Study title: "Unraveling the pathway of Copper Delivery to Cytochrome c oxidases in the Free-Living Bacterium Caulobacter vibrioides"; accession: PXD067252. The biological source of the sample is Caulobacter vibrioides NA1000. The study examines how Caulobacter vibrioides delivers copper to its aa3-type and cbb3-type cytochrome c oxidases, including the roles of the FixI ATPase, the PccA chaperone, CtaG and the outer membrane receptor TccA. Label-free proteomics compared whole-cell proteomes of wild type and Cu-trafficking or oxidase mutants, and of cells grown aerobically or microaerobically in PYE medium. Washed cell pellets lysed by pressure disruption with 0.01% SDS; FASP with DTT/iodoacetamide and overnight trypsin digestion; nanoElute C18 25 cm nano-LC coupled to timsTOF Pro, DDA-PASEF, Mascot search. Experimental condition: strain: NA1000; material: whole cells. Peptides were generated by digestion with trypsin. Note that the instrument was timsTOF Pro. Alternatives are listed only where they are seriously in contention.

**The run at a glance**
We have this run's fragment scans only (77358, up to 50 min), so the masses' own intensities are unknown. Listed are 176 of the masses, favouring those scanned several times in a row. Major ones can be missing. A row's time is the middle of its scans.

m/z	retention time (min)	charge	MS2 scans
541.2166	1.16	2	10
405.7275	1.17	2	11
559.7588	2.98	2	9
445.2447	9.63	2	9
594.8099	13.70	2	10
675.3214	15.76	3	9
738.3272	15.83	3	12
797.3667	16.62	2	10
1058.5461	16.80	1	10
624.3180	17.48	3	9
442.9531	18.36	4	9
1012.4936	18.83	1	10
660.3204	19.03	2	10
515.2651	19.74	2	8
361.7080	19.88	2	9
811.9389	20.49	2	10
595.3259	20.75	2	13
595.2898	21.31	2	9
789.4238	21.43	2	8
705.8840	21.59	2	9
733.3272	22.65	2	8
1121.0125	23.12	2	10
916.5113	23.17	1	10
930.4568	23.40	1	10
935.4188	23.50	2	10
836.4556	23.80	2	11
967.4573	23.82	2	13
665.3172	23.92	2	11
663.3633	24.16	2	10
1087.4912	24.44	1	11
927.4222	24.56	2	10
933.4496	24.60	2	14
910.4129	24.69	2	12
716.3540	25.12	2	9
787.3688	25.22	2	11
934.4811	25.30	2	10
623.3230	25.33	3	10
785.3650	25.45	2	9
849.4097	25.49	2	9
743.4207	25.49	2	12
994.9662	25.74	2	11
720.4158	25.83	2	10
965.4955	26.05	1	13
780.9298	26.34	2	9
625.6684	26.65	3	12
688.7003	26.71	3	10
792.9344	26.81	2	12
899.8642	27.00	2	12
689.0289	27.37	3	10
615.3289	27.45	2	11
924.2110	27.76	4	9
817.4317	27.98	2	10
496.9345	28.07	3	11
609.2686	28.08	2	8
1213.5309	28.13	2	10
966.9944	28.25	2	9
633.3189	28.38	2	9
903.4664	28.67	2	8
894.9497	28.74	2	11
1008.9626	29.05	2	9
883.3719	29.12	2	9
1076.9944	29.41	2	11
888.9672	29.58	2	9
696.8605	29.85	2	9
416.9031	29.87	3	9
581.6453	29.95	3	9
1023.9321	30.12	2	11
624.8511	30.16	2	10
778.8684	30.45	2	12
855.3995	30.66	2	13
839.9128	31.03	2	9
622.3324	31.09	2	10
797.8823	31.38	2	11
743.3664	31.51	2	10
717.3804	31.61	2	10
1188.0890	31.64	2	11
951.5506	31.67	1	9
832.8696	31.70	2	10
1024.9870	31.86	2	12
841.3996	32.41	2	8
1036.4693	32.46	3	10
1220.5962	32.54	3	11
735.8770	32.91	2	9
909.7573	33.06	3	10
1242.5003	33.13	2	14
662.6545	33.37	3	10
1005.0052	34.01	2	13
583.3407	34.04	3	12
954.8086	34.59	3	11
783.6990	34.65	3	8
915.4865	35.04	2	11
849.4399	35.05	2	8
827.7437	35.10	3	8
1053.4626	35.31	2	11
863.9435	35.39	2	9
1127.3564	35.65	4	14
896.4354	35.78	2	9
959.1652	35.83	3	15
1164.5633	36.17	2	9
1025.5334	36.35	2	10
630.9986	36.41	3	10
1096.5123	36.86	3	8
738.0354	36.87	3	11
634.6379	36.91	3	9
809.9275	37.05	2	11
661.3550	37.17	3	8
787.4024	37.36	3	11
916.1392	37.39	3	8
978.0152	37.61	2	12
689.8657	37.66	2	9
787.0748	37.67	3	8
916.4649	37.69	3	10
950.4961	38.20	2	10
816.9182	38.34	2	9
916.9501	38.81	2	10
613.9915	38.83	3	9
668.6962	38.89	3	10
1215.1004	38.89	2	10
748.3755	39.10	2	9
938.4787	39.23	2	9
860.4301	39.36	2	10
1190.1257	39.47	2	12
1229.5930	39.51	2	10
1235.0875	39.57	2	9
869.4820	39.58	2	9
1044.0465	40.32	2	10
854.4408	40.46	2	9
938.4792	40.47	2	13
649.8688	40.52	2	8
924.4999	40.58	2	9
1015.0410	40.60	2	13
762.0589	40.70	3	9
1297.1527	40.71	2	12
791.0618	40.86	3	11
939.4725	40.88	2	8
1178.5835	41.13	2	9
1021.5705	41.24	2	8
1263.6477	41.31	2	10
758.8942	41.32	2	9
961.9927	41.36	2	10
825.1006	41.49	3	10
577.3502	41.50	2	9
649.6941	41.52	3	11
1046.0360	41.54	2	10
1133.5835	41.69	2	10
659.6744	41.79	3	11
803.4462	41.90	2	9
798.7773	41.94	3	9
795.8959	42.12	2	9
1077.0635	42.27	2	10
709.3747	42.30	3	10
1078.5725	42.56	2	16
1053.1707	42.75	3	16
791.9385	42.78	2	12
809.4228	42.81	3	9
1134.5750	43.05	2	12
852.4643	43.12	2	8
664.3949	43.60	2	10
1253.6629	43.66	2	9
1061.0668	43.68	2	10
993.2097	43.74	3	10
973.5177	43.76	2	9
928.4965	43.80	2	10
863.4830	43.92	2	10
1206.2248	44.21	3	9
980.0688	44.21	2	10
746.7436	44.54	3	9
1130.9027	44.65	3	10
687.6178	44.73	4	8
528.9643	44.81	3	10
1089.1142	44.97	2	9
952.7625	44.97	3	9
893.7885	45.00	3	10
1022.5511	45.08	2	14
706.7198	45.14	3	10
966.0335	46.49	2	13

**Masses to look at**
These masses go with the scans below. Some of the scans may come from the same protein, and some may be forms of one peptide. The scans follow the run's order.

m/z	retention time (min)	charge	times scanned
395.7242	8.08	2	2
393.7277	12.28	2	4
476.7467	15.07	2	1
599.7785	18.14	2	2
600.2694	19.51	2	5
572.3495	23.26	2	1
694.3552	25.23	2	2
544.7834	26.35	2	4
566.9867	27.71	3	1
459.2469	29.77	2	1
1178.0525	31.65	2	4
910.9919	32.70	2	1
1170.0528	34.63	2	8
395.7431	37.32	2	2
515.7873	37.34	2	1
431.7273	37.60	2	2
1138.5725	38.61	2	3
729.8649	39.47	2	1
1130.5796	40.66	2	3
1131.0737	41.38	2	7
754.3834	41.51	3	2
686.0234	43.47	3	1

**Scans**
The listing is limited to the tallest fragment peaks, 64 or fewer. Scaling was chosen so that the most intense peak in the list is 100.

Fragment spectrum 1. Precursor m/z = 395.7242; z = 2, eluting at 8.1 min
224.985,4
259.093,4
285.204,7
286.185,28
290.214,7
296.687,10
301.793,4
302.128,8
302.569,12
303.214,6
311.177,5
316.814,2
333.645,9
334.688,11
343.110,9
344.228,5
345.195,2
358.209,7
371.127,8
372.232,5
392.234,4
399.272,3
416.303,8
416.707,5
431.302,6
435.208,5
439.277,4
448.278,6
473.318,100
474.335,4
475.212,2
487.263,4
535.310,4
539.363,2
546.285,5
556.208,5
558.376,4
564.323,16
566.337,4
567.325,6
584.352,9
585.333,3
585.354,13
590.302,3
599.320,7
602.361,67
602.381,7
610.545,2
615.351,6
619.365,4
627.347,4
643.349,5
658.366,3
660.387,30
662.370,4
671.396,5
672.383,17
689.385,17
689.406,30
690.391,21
Fragment annotation: 303.214 is y2, 416.303 is y3, 473.318 is y4, 602.361 is y5, 689.385 is y6, 345.195 is y6²⁺, 285.204 is y2-H2O, 286.185 is y2-NH3, 399.272 is y3-NH3, 584.352 is y5-H2O, 585.333 is y5-NH3, 671.396 is y6-H2O
Top candidate: TSEGLKR (prob. 99%)
Protein: Nucleotidyltransferase family protein (CCNA_01210, A0A0H3C7D9)

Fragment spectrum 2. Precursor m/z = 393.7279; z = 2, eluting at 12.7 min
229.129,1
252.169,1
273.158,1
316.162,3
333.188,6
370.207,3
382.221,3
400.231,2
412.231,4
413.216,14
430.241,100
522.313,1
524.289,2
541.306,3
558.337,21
Fragment annotation: 333.188 is y3, 430.241 is y4, 558.337 is y5, 541.306 is b5, 229.129 is y2-NH3, 316.162 is y3-NH3, 412.231 is y4-H2O, 413.216 is y4-NH3
Top candidate: DLKPSAR (prob. 99%)
Protein: Glucose-1-phosphate thymidylyltransferase (CCNA_01199, A0A0H3C7C7)

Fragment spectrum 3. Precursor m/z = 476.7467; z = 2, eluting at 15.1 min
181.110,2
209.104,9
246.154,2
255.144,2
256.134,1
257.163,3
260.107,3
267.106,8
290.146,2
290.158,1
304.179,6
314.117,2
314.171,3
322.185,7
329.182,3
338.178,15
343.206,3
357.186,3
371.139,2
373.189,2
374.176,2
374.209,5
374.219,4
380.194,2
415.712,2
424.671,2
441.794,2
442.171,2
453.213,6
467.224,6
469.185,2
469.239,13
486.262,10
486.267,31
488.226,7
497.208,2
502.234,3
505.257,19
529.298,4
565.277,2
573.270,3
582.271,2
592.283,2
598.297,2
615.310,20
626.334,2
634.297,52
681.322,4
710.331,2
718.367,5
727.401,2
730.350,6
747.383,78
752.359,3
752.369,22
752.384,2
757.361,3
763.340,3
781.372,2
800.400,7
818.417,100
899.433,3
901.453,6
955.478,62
Fragment annotation: 290.146 is y2, 486.267 is y4, 615.310 is y5, 752.369 is y6, 338.178 is b3, 467.224 is b4, 469.239 is y4-NH3
Top candidate: SLHEPVDR (prob. 95%)
Protein: Two-component response regulator petR (CCNA_03026, A0A0H3CC56)

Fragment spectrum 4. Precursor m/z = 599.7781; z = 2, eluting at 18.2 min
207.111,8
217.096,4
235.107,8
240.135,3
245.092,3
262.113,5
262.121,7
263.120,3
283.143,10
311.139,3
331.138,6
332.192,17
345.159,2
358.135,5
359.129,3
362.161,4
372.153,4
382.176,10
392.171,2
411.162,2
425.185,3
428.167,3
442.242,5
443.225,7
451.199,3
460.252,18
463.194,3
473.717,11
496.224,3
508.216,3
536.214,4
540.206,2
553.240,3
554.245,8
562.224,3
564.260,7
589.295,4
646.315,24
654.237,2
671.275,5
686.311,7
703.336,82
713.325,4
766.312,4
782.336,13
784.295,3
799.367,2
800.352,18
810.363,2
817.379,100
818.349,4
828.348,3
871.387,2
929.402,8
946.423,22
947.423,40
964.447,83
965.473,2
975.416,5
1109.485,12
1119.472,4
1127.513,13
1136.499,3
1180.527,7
Fragment annotation: 332.192 is y3, 460.252 is y4, 589.295 is y5, 646.315 is y6, 703.336 is y7, 817.379 is y8, 964.447 is y9, 1127.513 is y10, 564.260 is y10²⁺, 235.107 is b2, 382.176 is b3, 553.240 is b5, 442.242 is y4-H2O, 443.225 is y4-NH3, 686.311 is y7-NH3, 799.367 is y8-H2O, 800.352 is y8-NH3, 947.423 is y9-NH3, 217.096 is b2-H2O, 536.214 is b5-NH3, 207.111 is a2, 262.121 is FN internal, 283.143 is YF-CO internal, 311.139 is YF internal, 358.135 is NGGE internal, 372.153 is GGEQ internal, 425.185 is YFN internal
Top candidate: AYFNGGEQGQK (prob. 99%)
Protein: Short-chain alcohol dehydrogenase (CCNA_02178, A0A0H3C9R0)

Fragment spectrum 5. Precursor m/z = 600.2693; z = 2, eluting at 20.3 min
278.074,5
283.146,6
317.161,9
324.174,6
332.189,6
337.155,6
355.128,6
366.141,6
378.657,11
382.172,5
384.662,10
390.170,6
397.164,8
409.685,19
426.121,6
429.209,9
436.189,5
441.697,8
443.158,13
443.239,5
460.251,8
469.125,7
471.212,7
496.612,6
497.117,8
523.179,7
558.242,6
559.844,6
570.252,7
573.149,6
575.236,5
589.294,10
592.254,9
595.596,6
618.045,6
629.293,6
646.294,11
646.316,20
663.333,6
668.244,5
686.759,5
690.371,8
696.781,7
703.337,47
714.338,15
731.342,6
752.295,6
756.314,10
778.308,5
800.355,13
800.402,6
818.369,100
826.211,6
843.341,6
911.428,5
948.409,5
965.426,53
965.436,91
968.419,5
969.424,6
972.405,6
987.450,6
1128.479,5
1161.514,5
Relative to scan 4, this peptide measures about 0.98 Da heavier. Recurring here: scan 4's b3, y3, y4, y5, y6 and y7. Shifted by that mass: scan 4's y8 to 818.369, y9 to 965.436, y10 to 1128.479.
Fragment annotation: 332.189 is y3, 460.251 is y4, 589.294 is y5, 646.316 is y6, 703.337 is y7, 818.369 is y8, 409.685 is y8²⁺, 965.436 is y9, 1128.479 is y10, 382.172 is b3, 629.293 is y6-NH3, 800.355 is y8-H2O, 948.409 is y9-NH3
Top candidate: AYFN(+0.98)GGEQGQK (prob. 99%)
Protein: Short-chain alcohol dehydrogenase (CCNA_02178, A0A0H3C9R0)

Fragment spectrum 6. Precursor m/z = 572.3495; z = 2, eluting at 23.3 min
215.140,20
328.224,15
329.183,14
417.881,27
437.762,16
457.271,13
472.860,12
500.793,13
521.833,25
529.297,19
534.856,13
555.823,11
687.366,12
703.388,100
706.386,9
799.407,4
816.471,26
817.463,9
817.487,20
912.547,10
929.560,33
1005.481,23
Fragment annotation: 703.388 is y7, 816.471 is y8, 929.560 is y9, 215.140 is b2, 328.224 is b3, 329.183 is LSAG internal
Top candidate: TLILSAGQGKR (prob. 90%)
Protein: Nucleotidyltransferase family protein (CCNA_01210, A0A0H3C7D9)

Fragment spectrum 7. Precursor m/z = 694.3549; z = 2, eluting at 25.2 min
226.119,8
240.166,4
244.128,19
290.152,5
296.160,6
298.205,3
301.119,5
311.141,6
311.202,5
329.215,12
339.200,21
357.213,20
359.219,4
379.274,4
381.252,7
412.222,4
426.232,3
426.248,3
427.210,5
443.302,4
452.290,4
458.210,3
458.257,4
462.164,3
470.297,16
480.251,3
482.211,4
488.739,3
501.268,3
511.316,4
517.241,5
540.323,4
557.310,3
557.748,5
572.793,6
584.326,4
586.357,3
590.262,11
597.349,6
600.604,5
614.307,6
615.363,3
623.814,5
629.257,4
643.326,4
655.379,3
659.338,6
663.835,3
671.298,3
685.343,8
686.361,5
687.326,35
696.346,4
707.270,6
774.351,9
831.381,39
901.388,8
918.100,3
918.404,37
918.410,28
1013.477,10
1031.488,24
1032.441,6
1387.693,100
Fragment annotation: 427.210 is y3, 590.262 is y4, 687.326 is y5, 774.351 is y6, 831.381 is y7, 918.404 is y8, 1031.488 is y9, 572.793 is y10²⁺, 244.128 is b3, 357.213 is b4, 470.297 is b5, 901.388 is y8-NH3, 1013.477 is y9-H2O, 614.307 is y11-H2O²⁺, 226.119 is b3-H2O, 339.200 is b4-H2O, 452.290 is b5-H2O, 685.343 is precursor-H2O²⁺, 1387.693 is precursor
Top candidate: AATILSGSPYHRD (prob. 99%)
Protein: Ribosomal RNA large subunit methyltransferase H (rlmH, Q9A2X3)

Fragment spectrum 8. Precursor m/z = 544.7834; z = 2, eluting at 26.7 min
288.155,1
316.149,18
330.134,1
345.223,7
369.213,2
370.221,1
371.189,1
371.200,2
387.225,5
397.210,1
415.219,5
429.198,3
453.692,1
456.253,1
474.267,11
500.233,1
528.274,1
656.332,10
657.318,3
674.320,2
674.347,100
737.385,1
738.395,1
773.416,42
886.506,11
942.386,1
Fragment annotation: 345.223 is y3, 474.267 is y4, 674.347 is y6, 773.416 is y7, 886.506 is y8, 316.149 is b3, 415.219 is b4, 456.253 is y4-H2O, 528.274 is y5-NH3, 656.332 is y6-H2O, 657.318 is y6-NH3, 397.210 is b4-H2O, 288.155 is a3, 387.225 is a4, 429.198 is VEAE internal
Top candidate: SDLVEAEVAR (prob. 99%)
Protein: Nucleotidyltransferase family protein (CCNA_01210, A0A0H3C7D9)

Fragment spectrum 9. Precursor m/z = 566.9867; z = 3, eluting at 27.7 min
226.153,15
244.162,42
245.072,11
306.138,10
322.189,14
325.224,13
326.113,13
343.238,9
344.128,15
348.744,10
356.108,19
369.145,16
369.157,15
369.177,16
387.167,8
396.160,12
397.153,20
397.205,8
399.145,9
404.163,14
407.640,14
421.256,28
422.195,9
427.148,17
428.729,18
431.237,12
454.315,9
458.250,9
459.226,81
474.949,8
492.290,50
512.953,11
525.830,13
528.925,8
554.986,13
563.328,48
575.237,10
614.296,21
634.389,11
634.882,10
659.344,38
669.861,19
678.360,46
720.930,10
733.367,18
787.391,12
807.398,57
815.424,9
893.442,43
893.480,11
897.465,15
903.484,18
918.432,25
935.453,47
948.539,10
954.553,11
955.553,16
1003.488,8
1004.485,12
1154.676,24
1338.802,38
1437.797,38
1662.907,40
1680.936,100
Fragment annotation: 244.162 is y2, 343.238 is y3, 348.744 is y6²⁺, 954.553 is y8, 1154.676 is y10, 634.389 is y11²⁺, 1338.802 is y12, 1003.488 is b9, 325.224 is y3-H2O, 344.128 is b3-NH3, 614.296 is b6-H2O, 669.861 is b12-H2O²⁺, 1437.797 is b13-H2O
Top candidate: QMTALSIEEKPKVPK (prob. 99%)
Protein: Glucose-1-phosphate thymidylyltransferase (CCNA_01199, A0A0H3C7C7)

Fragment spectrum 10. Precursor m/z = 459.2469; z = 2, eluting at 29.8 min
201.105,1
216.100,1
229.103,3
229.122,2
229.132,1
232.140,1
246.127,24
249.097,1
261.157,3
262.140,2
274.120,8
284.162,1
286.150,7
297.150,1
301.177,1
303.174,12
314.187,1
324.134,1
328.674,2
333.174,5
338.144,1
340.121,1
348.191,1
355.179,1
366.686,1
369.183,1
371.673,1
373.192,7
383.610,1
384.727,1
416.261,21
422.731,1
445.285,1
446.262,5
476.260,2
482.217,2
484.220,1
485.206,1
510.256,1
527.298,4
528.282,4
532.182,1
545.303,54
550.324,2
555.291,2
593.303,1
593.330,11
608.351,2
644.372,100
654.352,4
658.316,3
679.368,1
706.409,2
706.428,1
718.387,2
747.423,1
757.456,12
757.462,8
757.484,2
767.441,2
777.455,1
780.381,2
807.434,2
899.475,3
Fragment annotation: 232.140 is y2, 303.174 is y3, 416.261 is y4, 545.303 is y5, 644.372 is y6, 757.456 is y7, 274.120 is b2, 373.192 is b3, 286.150 is y3-NH3, 527.298 is y5-H2O, 528.282 is y5-NH3, 355.179 is b3-H2O, 484.220 is b4-H2O, 246.127 is a2
Top candidate: C(+57.02)LVELAGR (prob. 99%)
Protein: Nucleotidyltransferase family protein (CCNA_01210, A0A0H3C7D9)

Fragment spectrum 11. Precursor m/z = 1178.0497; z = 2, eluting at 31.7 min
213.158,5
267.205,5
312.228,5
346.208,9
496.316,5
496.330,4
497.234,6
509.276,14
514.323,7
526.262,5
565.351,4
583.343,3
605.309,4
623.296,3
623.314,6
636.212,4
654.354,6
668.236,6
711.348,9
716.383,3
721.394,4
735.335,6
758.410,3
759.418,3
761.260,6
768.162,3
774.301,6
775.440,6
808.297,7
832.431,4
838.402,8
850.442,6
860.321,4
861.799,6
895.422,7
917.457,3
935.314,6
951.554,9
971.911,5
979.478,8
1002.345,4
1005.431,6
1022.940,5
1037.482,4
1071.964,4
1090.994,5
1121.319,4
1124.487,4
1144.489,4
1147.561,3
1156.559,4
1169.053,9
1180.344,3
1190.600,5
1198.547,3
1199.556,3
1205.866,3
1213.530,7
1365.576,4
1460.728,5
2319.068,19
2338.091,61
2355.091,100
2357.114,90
Fragment annotation: 346.208 is y4, 509.276 is y5, 623.314 is y6, 838.402 is y8, 895.422 is y9, 971.911 is y19²⁺, 1071.964 is y21²⁺, 213.158 is b2, 312.228 is b3, 514.323 is b5, 832.431 is b9, 979.478 is b10, 1199.556 is b12, 496.316 is b5-H2O, 583.343 is b6-H2O, 1169.053 is precursor-H2O²⁺, 2355.091 is precursor
Top candidate: IVVTTSSSGM(+15.99)YGNFGQSNYGAAK (prob. 99%)
Protein: Short-chain alcohol dehydrogenase (CCNA_02178, A0A0H3C9R0)

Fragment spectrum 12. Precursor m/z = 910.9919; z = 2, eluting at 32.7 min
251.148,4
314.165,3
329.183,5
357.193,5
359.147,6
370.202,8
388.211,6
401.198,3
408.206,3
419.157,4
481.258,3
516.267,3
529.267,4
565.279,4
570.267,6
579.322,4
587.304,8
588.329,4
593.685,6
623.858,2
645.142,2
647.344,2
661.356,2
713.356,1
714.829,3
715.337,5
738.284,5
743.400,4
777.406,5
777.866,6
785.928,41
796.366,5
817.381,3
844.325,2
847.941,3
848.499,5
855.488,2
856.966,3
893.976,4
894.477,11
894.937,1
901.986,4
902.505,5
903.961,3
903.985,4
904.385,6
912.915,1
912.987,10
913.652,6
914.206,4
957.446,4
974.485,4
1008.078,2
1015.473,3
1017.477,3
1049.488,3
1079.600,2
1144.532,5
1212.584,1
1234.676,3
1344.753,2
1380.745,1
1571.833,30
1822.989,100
Fragment annotation: 579.322 is y5, 848.499 is y8, 1234.676 is y12, 785.928 is y15²⁺, 251.148 is b2, 388.211 is b3, 516.267 is b4, 587.304 is b5, 743.400 is b7, 661.356 is y6-NH3, 777.406 is y15-NH3²⁺, 370.202 is b3-H2O, 570.267 is b5-NH3, 901.986 is precursor-H2O²⁺, 329.183 is AGVT internal
Top candidate: HLHQAGVTEAVVVTGFR (prob. 90%)
Protein: Nucleotidyltransferase family protein (CCNA_01210, A0A0H3C7D9)

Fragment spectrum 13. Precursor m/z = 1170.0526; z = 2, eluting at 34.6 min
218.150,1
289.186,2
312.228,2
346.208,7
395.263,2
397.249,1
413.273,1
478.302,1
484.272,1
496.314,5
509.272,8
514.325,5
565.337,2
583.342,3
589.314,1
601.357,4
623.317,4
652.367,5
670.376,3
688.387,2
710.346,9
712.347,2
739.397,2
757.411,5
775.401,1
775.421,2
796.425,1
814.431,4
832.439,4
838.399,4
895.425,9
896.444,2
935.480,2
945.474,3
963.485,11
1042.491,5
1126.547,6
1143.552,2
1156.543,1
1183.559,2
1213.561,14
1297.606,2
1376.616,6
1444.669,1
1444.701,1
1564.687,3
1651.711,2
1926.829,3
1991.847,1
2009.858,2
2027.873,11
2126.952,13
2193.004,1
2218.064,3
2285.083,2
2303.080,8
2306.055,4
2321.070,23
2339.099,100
Against scan 11, this peptide measures about 15.99 Da lighter. The peaks in common include that scan's b3, b5, b9, y4, y5, y6, y8 and y9. Moved by the same mass: scan 11's b10 to 963.485, b12 to 1183.559.
Fragment annotation: 218.150 is y2, 289.186 is y3, 346.208 is y4, 509.272 is y5, 623.317 is y6, 710.346 is y7, 838.399 is y8, 895.425 is y9, 1042.491 is y10, 1156.543 is y11, 1213.561 is y12, 1376.616 is y13, 1564.687 is y15, 1651.711 is y16, 1926.829 is y19, 2027.873 is y20, 2126.952 is y21, 312.228 is b3, 413.273 is b4, 514.325 is b5, 601.357 is b6, 688.387 is b7, 775.421 is b8, 832.439 is b9, 963.485 is b10, 1126.547 is b11, 1183.559 is b12, 1297.606 is b13, 1444.669 is b14, 2193.004 is b22, 2009.858 is y20-H2O, 395.263 is b4-H2O, 496.314 is b5-H2O, 583.342 is b6-H2O, 670.376 is b7-H2O, 757.411 is b8-H2O, 814.431 is b9-H2O, 945.474 is b10-H2O, 935.480 is a10, 2339.099 is precursor
Top candidate: IVVTTSSSGMYGNFGQSNYGAAK (prob. 99%)
Protein: Short-chain alcohol dehydrogenase (CCNA_02178, A0A0H3C9R0)

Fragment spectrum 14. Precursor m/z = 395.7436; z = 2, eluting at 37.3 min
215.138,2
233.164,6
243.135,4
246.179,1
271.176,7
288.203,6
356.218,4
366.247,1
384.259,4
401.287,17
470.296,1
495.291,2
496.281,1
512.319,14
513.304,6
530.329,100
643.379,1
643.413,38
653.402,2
Fragment annotation: -
Top candidate: unassigned

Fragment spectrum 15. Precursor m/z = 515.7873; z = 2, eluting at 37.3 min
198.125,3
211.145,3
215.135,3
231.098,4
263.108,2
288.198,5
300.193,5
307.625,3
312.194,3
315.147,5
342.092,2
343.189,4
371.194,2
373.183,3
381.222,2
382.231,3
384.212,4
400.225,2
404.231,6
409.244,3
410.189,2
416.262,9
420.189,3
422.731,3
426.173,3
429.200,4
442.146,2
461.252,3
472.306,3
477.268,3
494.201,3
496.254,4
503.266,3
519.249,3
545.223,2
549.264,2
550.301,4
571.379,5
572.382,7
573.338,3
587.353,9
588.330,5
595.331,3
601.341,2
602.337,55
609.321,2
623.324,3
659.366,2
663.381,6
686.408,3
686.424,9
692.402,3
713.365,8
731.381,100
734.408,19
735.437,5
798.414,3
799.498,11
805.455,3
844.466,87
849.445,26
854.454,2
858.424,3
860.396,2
Fragment annotation: 288.198 is y2, 416.262 is y3, 602.337 is y4, 731.381 is y5, 844.466 is y6, 422.731 is y6²⁺, 300.193 is b3, 713.365 is y5-H2O, 315.147 is WQ internal
Top candidate: SVLEWQLR (prob. 99%)
Protein: Nucleotidyltransferase family protein (CCNA_01210, A0A0H3C7D9)

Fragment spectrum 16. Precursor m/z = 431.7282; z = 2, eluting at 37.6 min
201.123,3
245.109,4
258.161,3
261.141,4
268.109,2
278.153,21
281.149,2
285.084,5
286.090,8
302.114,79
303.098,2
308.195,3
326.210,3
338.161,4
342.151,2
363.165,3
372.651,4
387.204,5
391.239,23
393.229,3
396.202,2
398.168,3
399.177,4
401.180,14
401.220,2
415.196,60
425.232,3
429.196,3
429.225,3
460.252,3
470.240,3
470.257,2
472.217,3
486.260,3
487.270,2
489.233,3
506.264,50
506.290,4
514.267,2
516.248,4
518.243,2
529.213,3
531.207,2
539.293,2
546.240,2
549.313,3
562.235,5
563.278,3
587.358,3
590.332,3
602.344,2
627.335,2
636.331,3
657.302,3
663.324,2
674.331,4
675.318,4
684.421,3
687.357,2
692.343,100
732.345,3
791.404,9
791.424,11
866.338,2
Fragment annotation: 278.153 is y2, 391.239 is y3, 506.264 is y4, 692.343 is y5, 791.404 is y6, 396.202 is y6²⁺, 472.217 is b4, 489.233 is y4-NH3, 674.331 is y5-H2O, 675.318 is y5-NH3, 338.161 is y5-NH3²⁺, 387.204 is y6-H2O²⁺, 302.114 is WD internal, 401.180 is VWD internal, 415.196 is WDI internal, 514.267 is VWDI internal, 546.240 is WDIM internal
Top candidate: AVWDIMK (prob. 99%)
Protein: Short-chain alcohol dehydrogenase (CCNA_02178, A0A0H3C9R0)

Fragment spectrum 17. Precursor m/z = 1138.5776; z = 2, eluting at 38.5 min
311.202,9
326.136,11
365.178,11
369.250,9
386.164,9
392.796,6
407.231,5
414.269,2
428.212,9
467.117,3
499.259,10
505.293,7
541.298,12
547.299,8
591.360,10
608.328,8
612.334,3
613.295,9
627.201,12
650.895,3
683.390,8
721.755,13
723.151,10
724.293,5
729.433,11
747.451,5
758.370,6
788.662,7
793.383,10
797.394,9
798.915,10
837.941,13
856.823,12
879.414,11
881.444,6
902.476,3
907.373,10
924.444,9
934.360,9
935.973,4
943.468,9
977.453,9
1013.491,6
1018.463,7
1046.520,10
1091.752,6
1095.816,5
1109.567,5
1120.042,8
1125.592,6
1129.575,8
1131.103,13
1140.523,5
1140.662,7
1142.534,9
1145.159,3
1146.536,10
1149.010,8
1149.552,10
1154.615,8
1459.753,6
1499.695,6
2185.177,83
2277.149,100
Fragment annotation: 407.231 is y3, 591.360 is y5, 747.451 is y7, 797.394 is y16²⁺, 1046.520 is y22²⁺, 428.212 is b5, 499.259 is b6, 612.334 is b7, 924.444 is b11-NH3, 1109.567 is b13-H2O, 1129.575 is precursor-H2O²⁺
Top candidate: ALGGEAIANGSSVTDDAGVALM(+15.99)IK (prob. 90%)
Protein: Short-chain alcohol dehydrogenase (CCNA_02178, A0A0H3C9R0)

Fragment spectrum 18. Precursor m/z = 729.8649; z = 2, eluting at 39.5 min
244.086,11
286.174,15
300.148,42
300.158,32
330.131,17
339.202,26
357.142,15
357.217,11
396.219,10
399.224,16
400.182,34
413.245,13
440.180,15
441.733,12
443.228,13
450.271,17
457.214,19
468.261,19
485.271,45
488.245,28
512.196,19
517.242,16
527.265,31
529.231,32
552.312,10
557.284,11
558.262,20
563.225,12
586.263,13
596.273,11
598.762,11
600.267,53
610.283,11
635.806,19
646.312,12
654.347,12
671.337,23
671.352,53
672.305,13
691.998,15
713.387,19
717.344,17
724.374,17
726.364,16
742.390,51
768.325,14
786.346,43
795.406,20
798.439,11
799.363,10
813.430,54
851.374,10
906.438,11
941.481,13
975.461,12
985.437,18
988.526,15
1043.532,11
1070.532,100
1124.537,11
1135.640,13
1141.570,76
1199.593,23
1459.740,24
Fragment annotation: 646.312 is y6, 717.344 is y7, 286.174 is b3, 357.217 is b4, 485.271 is b5, 671.352 is b6, 742.390 is b7, 813.430 is b8, 941.481 is b9, 1070.532 is b10, 1141.570 is b11, 300.158 is y3-H2O, 339.202 is b4-H2O, 724.374 is b7-H2O, 795.406 is b8-H2O, 1124.537 is b11-NH3, 330.131 is EAE internal, 400.182 is AAQE internal
Top candidate: ALTAQWAAQEAEAV (prob. 99%)
Protein: Nucleotidyltransferase family protein (CCNA_01210, A0A0H3C7D9)

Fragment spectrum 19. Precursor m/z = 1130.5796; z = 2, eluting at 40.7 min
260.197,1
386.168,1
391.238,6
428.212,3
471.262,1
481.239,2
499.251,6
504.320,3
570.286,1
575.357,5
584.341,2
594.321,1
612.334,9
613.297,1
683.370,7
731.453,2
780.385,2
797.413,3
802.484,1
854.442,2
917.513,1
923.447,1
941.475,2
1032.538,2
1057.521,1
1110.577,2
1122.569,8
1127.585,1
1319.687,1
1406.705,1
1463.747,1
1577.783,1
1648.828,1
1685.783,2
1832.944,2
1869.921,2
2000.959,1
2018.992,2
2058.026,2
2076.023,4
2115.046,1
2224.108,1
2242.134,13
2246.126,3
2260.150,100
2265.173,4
Relative to scan 17, this peptide measures about 16.00 Da lighter. The peaks in common include that scan's b5, b6 and b7. Moved by the same mass: scan 17's y3 to 391.238, y5 to 575.357, y7 to 731.453.
Fragment annotation: 260.197 is y2, 391.238 is y3, 504.320 is y4, 575.357 is y5, 731.453 is y7, 802.484 is y8, 917.513 is y9, 1032.538 is y10, 1319.687 is y13, 1406.705 is y14, 1463.747 is y15, 1577.783 is y16, 1648.828 is y17, 1832.944 is y19, 2018.992 is y21, 2076.023 is y22, 428.212 is b5, 499.251 is b6, 612.334 is b7, 683.370 is b8, 797.413 is b9, 854.442 is b10, 941.475 is b11, 1685.783 is b19, 1869.921 is b21, 2000.959 is b22, 2058.026 is y22-H2O, 481.239 is b6-H2O, 594.321 is b7-H2O, 780.385 is b9-NH3, 923.447 is b11-H2O, 584.341 is a7, 2260.150 is precursor
Top candidate: ALGGEAIANGSSVTDDAGVALMIK (prob. 99%)
Protein: Short-chain alcohol dehydrogenase (CCNA_02178, A0A0H3C9R0)

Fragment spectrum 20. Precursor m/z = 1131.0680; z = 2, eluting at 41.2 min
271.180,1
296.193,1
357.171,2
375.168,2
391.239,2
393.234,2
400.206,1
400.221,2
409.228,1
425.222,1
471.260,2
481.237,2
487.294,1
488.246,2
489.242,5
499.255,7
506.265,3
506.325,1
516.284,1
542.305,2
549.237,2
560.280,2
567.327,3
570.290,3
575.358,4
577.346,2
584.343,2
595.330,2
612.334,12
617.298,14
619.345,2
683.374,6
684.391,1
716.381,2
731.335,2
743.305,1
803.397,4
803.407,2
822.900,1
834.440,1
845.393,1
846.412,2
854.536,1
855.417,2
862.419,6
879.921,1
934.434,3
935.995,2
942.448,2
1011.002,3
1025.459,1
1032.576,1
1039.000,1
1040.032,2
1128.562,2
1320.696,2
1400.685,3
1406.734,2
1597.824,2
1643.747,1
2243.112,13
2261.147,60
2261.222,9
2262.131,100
Compared with scan 19, this peptide measures about 0.98 Da heavier. The peaks in common include scan 19's b6, b7, b8, y3, y5 and y14. Moved by the same mass: scan 19's b10 to 855.417, b11 to 942.448.
Fragment annotation: 391.239 is y3, 575.358 is y5, 1406.734 is y14, 1039.000 is y22²⁺, 499.255 is b6, 612.334 is b7, 683.374 is b8, 855.417 is b10, 942.448 is b11, 1128.562 is b13, 487.294 is y4-NH3, 481.237 is b6-H2O, 471.260 is a6, 584.343 is a7, 2261.147 is precursor
Top candidate: ALGGEAIAN(+0.98)GSSVTDDAGVALMIK (prob. 85%)
Protein: Short-chain alcohol dehydrogenase (CCNA_02178, A0A0H3C9R0)

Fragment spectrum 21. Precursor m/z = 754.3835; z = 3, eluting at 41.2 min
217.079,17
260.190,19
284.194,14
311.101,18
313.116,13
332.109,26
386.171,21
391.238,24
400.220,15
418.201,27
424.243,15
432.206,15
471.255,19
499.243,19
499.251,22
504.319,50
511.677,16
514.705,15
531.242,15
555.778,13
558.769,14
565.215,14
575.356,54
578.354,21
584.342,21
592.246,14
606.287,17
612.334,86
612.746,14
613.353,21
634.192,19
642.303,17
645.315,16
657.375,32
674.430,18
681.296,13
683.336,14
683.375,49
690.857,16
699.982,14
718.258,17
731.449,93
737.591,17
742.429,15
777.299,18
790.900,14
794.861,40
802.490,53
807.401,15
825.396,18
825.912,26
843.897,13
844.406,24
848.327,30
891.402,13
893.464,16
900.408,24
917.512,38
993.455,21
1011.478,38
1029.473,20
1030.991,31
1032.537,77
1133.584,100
Same neutral mass as scan 20, in a different charge state and at about the same time. Recurring here: scan 20's b6, b7, b8, y3 and y5.
Fragment annotation: 391.238 is y3, 504.319 is y4, 575.356 is y5, 674.430 is y6, 731.449 is y7, 802.490 is y8, 917.512 is y9, 1032.537 is y10, 1133.584 is y11, 825.396 is y17²⁺, 499.251 is b6, 612.334 is b7, 683.375 is b8, 1029.473 is b12, 1011.478 is b12-H2O, 471.255 is a6, 584.342 is a7, 284.194 is VAL internal, 332.109 is TDD internal
Top candidate: ALGGEAIAN(+0.98)GSSVTDDAGVALMIK (prob. 90%)
Protein: Short-chain alcohol dehydrogenase (CCNA_02178, A0A0H3C9R0)

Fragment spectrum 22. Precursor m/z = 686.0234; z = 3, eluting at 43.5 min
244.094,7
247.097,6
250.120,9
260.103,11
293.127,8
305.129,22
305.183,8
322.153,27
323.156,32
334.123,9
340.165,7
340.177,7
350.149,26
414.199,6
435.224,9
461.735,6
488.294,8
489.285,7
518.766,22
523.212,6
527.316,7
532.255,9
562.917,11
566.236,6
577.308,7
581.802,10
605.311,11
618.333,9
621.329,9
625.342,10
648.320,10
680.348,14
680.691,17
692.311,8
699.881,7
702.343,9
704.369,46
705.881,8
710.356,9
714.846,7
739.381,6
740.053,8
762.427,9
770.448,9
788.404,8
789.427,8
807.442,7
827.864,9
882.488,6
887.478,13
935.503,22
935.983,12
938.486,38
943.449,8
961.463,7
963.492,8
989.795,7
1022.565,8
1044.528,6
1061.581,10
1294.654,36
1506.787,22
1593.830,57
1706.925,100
Fragment annotation: 625.342 is y5, 739.381 is y6, 938.486 is y8, 1294.654 is y11, 704.369 is y12²⁺, 1506.787 is y13, 1593.830 is y14, 1706.925 is y15, 935.503 is y16²⁺, 350.149 is b2, 762.427 is b6, 581.802 is y10-H2O²⁺, 788.404 is y14-H2O²⁺, 532.255 is b4-H2O, 322.153 is a2, 680.348 is precursor-NH3³⁺, 244.094 is NE internal
Top candidate: WYLSVINEIAQNHDVVR (prob. 99%)
Protein: Nucleotidyltransferase family protein (CCNA_01210, A0A0H3C7D9)

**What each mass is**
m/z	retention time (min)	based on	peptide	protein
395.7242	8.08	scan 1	TSEGLKR	Nucleotidyltransferase family protein (A0A0H3C7D9)
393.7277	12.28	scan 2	DLKPSAR	Glucose-1-phosphate thymidylyltransferase (A0A0H3C7C7)
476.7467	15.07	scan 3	SLHEPVDR	Two-component response regulator petR (A0A0H3CC56)
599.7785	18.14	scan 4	AYFNGGEQGQK	Short-chain alcohol dehydrogenase (A0A0H3C9R0)
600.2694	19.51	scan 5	AYFN(+0.98)GGEQGQK	Short-chain alcohol dehydrogenase (A0A0H3C9R0)
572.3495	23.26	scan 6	TLILSAGQGKR	Nucleotidyltransferase family protein (A0A0H3C7D9)
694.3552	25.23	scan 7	AATILSGSPYHRD	rlmH
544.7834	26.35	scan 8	SDLVEAEVAR	Nucleotidyltransferase family protein (A0A0H3C7D9)
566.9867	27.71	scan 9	QMTALSIEEKPKVPK	Glucose-1-phosphate thymidylyltransferase (A0A0H3C7C7)
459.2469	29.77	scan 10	C(+57.02)LVELAGR	Nucleotidyltransferase family protein (A0A0H3C7D9)
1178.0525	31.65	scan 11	IVVTTSSSGM(+15.99)YGNFGQSNYGAAK	Short-chain alcohol dehydrogenase (A0A0H3C9R0)
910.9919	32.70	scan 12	HLHQAGVTEAVVVTGFR	Nucleotidyltransferase family protein (A0A0H3C7D9)
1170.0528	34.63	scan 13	IVVTTSSSGMYGNFGQSNYGAAK	Short-chain alcohol dehydrogenase (A0A0H3C9R0)
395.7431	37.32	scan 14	unknown	-
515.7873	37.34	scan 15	SVLEWQLR	Nucleotidyltransferase family protein (A0A0H3C7D9)
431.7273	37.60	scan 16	AVWDIMK	Short-chain alcohol dehydrogenase (A0A0H3C9R0)
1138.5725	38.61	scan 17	ALGGEAIANGSSVTDDAGVALM(+15.99)IK	Short-chain alcohol dehydrogenase (A0A0H3C9R0)
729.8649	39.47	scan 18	ALTAQWAAQEAEAV	Nucleotidyltransferase family protein (A0A0H3C7D9)
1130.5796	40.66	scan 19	ALGGEAIANGSSVTDDAGVALMIK	Short-chain alcohol dehydrogenase (A0A0H3C9R0)
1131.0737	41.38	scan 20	ALGGEAIAN(+0.98)GSSVTDDAGVALMIK	Short-chain alcohol dehydrogenase (A0A0H3C9R0)
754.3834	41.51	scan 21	ALGGEAIAN(+0.98)GSSVTDDAGVALMIK	Short-chain alcohol dehydrogenase (A0A0H3C9R0)
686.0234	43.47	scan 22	WYLSVINEIAQNHDVVR	Nucleotidyltransferase family protein (A0A0H3C7D9)

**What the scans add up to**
- Scans 1, 6, 8, 10, 12, 15, 18 and 22: 8 peptides of Nucleotidyltransferase family protein (CCNA_01210, A0A0H3C7D9). These scans cover residues 6-16, 27-69, 194-217 and 240-253 of its 253 residues.
- Scans 2 and 9: 2 peptides of Glucose-1-phosphate thymidylyltransferase (CCNA_01199, A0A0H3C7C7). These scans cover residues 151-165 and 186-192 of its 289 residues.
- Scans 4, 5, 11, 13, 16, 17, 19, 20 and 21: 4 peptides of Short-chain alcohol dehydrogenase (CCNA_02178, A0A0H3C9R0). These scans cover residues 63-86, 135-141, 148-170 and 283-293 of its 301 residues.